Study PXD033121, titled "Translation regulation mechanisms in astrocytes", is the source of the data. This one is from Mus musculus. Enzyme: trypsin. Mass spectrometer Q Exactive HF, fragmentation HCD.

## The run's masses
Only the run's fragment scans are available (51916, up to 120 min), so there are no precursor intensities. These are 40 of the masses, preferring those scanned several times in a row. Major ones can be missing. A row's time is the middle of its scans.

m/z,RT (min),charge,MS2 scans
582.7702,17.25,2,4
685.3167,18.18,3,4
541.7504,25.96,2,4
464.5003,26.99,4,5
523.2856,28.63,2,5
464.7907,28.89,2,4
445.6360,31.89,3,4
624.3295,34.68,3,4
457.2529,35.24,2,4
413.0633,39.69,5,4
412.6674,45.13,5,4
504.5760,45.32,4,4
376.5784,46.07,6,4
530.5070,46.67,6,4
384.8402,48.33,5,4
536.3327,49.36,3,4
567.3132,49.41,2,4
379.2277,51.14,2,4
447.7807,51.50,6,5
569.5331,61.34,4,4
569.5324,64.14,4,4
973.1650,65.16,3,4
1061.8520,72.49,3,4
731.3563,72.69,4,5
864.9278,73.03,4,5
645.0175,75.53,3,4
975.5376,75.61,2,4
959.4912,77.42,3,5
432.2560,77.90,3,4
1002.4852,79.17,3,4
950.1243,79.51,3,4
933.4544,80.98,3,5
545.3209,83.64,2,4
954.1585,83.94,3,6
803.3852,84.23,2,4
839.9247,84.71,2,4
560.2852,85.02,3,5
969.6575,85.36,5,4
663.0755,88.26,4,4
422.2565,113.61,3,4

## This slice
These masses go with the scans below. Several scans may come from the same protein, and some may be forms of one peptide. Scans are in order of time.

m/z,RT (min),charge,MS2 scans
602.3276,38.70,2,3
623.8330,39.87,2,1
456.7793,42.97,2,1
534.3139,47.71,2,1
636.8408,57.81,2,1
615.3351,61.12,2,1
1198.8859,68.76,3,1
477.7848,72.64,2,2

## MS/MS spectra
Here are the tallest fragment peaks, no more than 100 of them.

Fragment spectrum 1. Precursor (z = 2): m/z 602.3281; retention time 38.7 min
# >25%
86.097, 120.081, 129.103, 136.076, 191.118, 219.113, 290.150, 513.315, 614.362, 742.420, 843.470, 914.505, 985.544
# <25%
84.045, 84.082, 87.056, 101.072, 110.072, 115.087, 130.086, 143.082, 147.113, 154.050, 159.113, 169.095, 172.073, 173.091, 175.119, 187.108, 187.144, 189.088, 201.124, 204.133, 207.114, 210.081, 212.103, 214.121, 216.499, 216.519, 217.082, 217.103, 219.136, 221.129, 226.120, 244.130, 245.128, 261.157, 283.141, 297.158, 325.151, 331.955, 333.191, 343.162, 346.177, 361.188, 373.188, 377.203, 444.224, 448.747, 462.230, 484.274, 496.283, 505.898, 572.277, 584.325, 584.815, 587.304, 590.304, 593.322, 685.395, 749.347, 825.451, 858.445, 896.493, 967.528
Sequence: FAAATGATPIAGR
Certainty: 99%
From: Small ribosomal subunit protein uS2 (Rpsa, P14206)
Fragment ions: 86.10 [imm. L/I], 115.09 [internal AA-CO], 120.08 [imm. F], 143.08 [internal AA], 173.09 [internal AT], 175.12 [y_1], 191.12 [a_2], 214.12 [internal AAA], 219.11 [b_2], 226.12 [internal AAT-H2O], 244.13 [internal AAT], 290.15 [b_3], 333.19 [a_4], 361.19 [b_4], 444.22 [b_5-H2O], 448.75 [y_10-H2O^2], 484.27 [y_11-H2O^2], 496.28 [y_5-NH3], 513.32 [y_5], 593.32 [precursor-H2O^2], 614.36 [y_6], 685.40 [y_7], 742.42 [y_8], 825.45 [y_9-H2O], 843.47 [y_9], 896.49 [y_10-H2O], 914.51 [y_10], 967.53 [y_11-H2O], 985.54 [y_11]

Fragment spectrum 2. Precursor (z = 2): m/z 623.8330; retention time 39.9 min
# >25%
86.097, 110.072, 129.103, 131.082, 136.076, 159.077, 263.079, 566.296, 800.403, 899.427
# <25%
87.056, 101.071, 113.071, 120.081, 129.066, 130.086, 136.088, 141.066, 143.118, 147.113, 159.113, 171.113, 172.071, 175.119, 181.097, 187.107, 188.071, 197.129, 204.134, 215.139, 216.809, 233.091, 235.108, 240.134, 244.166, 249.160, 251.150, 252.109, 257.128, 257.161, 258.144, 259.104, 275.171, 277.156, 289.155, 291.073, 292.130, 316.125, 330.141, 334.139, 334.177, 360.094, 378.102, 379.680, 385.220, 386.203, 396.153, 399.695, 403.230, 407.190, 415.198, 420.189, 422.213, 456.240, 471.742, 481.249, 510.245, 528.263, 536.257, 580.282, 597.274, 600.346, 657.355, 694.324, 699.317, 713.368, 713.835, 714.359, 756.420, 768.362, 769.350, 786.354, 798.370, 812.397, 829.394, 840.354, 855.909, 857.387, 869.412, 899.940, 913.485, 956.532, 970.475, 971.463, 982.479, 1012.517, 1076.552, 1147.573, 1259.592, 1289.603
Sequence: VAYISFGPHAGK
Certainty: 99%
From: Large ribosomal subunit protein eL14 (Rpl14, Q9CR57)
Fragment ions: 86.10 [imm. L/I], 110.07 [imm. H], 120.08 [imm. F], 129.10 [y_1-H2O], 130.09 [y_1-NH3], 136.08 [imm. Y], 143.12 [a_2], 147.11 [y_1], 171.11 [b_2], 187.11 [y_2-NH3], 204.13 [y_2], 257.16 [y_3-H2O], 258.14 [y_3-NH3], 275.17 [y_3], 292.13 [internal SFG], 334.18 [b_3], 566.30 [y_6], 713.37 [y_7], 800.40 [y_8], 913.49 [y_9], 1076.55 [y_10], 1147.57 [y_11]

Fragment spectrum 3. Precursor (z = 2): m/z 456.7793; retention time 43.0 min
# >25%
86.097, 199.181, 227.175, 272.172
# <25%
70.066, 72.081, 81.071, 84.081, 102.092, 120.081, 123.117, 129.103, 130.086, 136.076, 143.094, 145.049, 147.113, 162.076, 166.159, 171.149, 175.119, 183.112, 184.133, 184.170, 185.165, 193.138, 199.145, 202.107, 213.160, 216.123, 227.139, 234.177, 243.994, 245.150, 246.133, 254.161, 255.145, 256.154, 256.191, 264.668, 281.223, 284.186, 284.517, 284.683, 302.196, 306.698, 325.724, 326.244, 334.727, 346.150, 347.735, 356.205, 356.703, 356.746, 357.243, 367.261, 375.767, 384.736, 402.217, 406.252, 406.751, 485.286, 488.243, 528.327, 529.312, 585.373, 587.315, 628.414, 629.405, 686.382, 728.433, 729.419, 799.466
Sequence: LLVVTDPR
Certainty: 99%
From: Small ribosomal subunit protein uS2 (Rpsa, P14206)
Fragment ions: 70.07 [imm. P], 72.08 [imm. V], 86.10 [imm. L/I], 171.15 [internal VV-CO], 175.12 [y_1], 185.17 [internal LV-CO], 199.15 [internal VV], 199.18 [a_2], 213.16 [internal LV], 227.18 [b_2], 254.16 [y_2-H2O], 255.15 [y_2-NH3], 272.17 [y_2], 326.24 [b_3], 488.24 [y_4], 587.32 [y_5], 686.38 [y_6], 799.47 [y_7]

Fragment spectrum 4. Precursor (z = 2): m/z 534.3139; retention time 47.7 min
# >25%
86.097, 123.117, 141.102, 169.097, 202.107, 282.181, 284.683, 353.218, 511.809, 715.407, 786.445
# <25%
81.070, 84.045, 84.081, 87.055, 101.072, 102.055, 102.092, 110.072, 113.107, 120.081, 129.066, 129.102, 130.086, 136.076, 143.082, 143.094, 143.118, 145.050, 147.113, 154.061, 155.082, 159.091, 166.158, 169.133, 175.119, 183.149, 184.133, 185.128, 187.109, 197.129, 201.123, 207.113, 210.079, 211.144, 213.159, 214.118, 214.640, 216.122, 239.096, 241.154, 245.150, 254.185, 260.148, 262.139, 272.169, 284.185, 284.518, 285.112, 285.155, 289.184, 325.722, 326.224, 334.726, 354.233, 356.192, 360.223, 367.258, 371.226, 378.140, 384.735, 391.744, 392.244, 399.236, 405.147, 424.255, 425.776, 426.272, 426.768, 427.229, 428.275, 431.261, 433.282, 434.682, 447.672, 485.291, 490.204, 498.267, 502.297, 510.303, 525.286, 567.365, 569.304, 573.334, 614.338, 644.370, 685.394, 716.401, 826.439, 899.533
Sequence: (+26)-AAIAAAAAAAAAK
Certainty: 85%
From: Large ribosomal subunit protein eL14 (Rpl14, Q9CR57)
Fragment ions: 84.08 [imm. K-NH3], 86.10 [imm. L/I], 129.10 [y_1-H2O], 130.09 [y_1-NH3], 141.10 [a_2], 147.11 [y_1], 169.10 [b_2], 201.12 [y_2-NH3], 214.12 [internal AAA], 254.19 [a_3], 282.18 [b_3], 285.16 [internal AAAA], 289.18 [y_3], 353.22 [b_4], 360.22 [y_4], 424.26 [b_5], 431.26 [y_5], 502.30 [y_6], 573.33 [y_7], 644.37 [y_8], 715.41 [y_9], 786.45 [y_10], 899.53 [y_11]

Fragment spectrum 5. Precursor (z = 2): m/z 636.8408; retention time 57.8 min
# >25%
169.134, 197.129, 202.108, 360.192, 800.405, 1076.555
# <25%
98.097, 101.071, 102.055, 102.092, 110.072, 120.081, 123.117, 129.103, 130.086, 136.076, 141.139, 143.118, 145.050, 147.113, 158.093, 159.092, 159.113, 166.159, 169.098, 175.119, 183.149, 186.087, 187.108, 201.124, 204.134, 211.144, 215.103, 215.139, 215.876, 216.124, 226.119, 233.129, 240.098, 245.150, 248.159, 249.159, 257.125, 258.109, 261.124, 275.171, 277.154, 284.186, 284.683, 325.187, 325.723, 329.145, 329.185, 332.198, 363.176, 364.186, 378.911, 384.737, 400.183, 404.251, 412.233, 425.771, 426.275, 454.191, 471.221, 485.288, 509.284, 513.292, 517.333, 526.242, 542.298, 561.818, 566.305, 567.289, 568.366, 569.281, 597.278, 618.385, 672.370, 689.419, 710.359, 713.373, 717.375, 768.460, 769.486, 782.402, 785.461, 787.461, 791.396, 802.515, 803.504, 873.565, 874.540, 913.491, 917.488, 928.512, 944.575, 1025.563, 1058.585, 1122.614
Relative to scan 2, the neutral mass is about 26.02 Da heavier. The peaks in common include that scan's y_1, y_2, y_3, y_6, y_7, y_8, y_9 and y_10. Shifted by that mass: that scan's b_2 to 197.13, b_3 to 360.19.
Sequence: (+26)-VAYISFGPHAGK
Certainty: 85%
From: Large ribosomal subunit protein eL14 (Rpl14, Q9CR57)
Fragment ions: 98.10 [a_1], 110.07 [imm. H], 120.08 [imm. F], 129.10 [y_1-H2O], 130.09 [y_1-NH3], 136.08 [imm. Y], 147.11 [y_1], 169.13 [a_2], 187.11 [y_2-NH3], 197.13 [b_2], 201.12 [internal IS], 204.13 [y_2], 249.16 [internal YI-CO], 275.17 [y_3], 277.15 [internal YI], 332.20 [a_3], 360.19 [b_3], 363.18 [internal GPHA], 364.19 [internal YIS], 412.23 [y_4], 509.28 [y_5], 542.30 [b_5-H2O], 566.31 [y_6], 713.37 [y_7], 782.40 [y_8-H2O], 800.41 [y_8], 913.49 [y_9], 1076.56 [y_10]

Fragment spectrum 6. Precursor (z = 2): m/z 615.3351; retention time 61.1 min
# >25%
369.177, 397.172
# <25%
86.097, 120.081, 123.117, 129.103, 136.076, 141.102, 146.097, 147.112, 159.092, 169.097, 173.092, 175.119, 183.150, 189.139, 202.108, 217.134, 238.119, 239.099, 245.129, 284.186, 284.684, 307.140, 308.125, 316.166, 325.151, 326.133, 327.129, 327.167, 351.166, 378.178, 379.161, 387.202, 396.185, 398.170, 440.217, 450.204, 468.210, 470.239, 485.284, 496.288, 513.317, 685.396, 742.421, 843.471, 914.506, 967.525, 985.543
Relative to scan 1, the neutral mass is about 26.01 Da heavier. Shared peaks include scan 1's y_1, y_5, y_7, y_8, y_9, y_10 and y_11. Shifted by that mass: that scan's b_2 to 245.13, b_3 to 316.17, b_4 to 387.20.
Sequence: (+26)-FAAATGATPIAGR
Certainty: 85%
From: Small ribosomal subunit protein uS2 (Rpsa, P14206)
Fragment ions: 86.10 [imm. L/I], 120.08 [imm. F], 146.10 [a_1], 175.12 [y_1], 217.13 [a_2], 245.13 [b_2], 316.17 [b_3], 327.17 [internal GATP], 387.20 [b_4], 470.24 [b_5-H2O], 496.29 [y_5-NH3], 513.32 [y_5], 685.40 [y_7], 742.42 [y_8], 843.47 [y_9], 914.51 [y_10], 967.53 [y_11-H2O], 985.54 [y_11]

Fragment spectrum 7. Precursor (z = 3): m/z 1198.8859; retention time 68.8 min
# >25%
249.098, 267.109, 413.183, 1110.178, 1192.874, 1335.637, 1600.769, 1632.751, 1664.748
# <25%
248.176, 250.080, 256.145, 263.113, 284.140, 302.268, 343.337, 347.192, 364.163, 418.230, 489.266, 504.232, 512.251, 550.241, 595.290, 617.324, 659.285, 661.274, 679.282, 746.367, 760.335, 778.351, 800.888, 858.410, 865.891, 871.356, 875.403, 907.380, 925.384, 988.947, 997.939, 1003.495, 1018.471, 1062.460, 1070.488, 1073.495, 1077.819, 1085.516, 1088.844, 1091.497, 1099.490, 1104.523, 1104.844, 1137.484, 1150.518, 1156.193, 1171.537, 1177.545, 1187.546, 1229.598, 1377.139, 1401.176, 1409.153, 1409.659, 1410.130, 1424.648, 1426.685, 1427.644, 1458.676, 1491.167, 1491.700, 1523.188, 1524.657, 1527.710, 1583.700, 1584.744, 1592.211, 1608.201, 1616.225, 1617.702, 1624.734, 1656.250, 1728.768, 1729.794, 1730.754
Sequence: EHPWEVM(ox)PDLYFYRDPEEIEKEEQAAAEK
Certainty: 99%
From: Small ribosomal subunit protein uS2 (Rpsa, P14206)
Fragment ions: 249.10 [b_2-H2O], 256.15 [internal PW-CO], 267.11 [b_2], 284.14 [internal PW], 347.19 [y_3], 364.16 [b_3], 413.18 [internal PWE], 418.23 [y_4], 489.27 [y_5], 512.25 [internal PWEV], 550.24 [b_4], 617.32 [y_6], 659.29 [internal PWEVM(ox)], 661.27 [b_5-H2O], 679.28 [b_5], 746.37 [y_7], 760.34 [b_6-H2O], 778.35 [b_6], 800.89 [y_14^2], 858.41 [y_15^2], 875.40 [y_8], 907.38 [b_7-H2O], 925.38 [b_7], 988.95 [b_15-H2O^2], 997.94 [b_15^2], 1003.50 [y_9], 1091.50 [y_18^2], 1110.18 [y_27^3], 1137.48 [b_9], 1177.55 [precursor-CH4SO^3], 1192.87 [precursor-H2O^3], 1229.60 [y_20^2], 1335.64 [y_22^2], 1409.15 [y_23^2], 1409.66 [y_23^2 isotope], 1426.69 [y_24-CH4SO^2], 1458.68 [y_24^2], 1523.19 [y_25^2], 1600.77 [y_14], 1616.23 [y_26^2], 1624.73 [b_26^2], 1656.25 [y_27-NH3^2], 1664.75 [y_27^2]

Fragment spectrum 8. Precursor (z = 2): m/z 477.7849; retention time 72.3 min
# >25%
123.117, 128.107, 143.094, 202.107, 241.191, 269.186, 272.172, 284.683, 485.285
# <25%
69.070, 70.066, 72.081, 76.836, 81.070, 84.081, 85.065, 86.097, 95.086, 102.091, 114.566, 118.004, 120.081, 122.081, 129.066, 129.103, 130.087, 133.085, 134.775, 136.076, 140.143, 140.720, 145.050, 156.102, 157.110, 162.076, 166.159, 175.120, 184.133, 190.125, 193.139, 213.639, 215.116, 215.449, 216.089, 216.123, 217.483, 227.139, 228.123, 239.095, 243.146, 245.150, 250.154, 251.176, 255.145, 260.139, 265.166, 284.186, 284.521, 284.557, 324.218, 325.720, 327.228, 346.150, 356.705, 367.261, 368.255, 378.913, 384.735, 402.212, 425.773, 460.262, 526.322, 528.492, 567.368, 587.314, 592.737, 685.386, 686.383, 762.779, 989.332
Against scan 3, the neutral mass is about 42.01 Da heavier. The peaks in common include scan 3's y_1, y_2, y_5 and y_6. Shifted by that mass: that scan's b_2 to 269.19, b_3 to 368.26.
Sequence: (ac)-LLVVTDPR
Certainty: 85%
From: Small ribosomal subunit protein uS2 (Rpsa, P14206)
Fragment ions: 70.07 [imm. P], 72.08 [imm. V], 86.10 [imm. L/I], 128.11 [a_1], 156.10 [b_1], 157.11 [y_1-H2O], 175.12 [y_1], 241.19 [a_2], 251.18 [b_2-H2O], 255.15 [y_2-NH3], 269.19 [b_2], 272.17 [y_2], 368.26 [b_3], 587.31 [y_5], 686.38 [y_6]

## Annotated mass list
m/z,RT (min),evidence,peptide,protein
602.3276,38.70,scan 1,FAAATGATPIAGR,Rpsa
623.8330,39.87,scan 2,VAYISFGPHAGK,Rpl14
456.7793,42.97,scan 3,LLVVTDPR,Rpsa
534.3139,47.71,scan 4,(+26)-AAIAAAAAAAAAK,Rpl14
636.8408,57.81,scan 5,(+26)-VAYISFGPHAGK,Rpl14
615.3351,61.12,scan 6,(+26)-FAAATGATPIAGR,Rpsa
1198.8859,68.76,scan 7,EHPWEVM(ox)PDLYFYRDPEEIEKEEQAAAEK,Rpsa
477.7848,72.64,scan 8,(ac)-LLVVTDPR,Rpsa

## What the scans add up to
- Scans 1, 3, 6, 7 and 8: 3 peptides of Small ribosomal subunit protein uS2 (Rpsa, P14206). These scans cover residues 90-102, 121-128 and 192-220 of its 295 residues.
- Scans 2, 4 and 5: 2 peptides of Large ribosomal subunit protein eL14 (Rpl14, Q9CR57). These scans cover residues 12-23 and 148-160 of its 217 residues.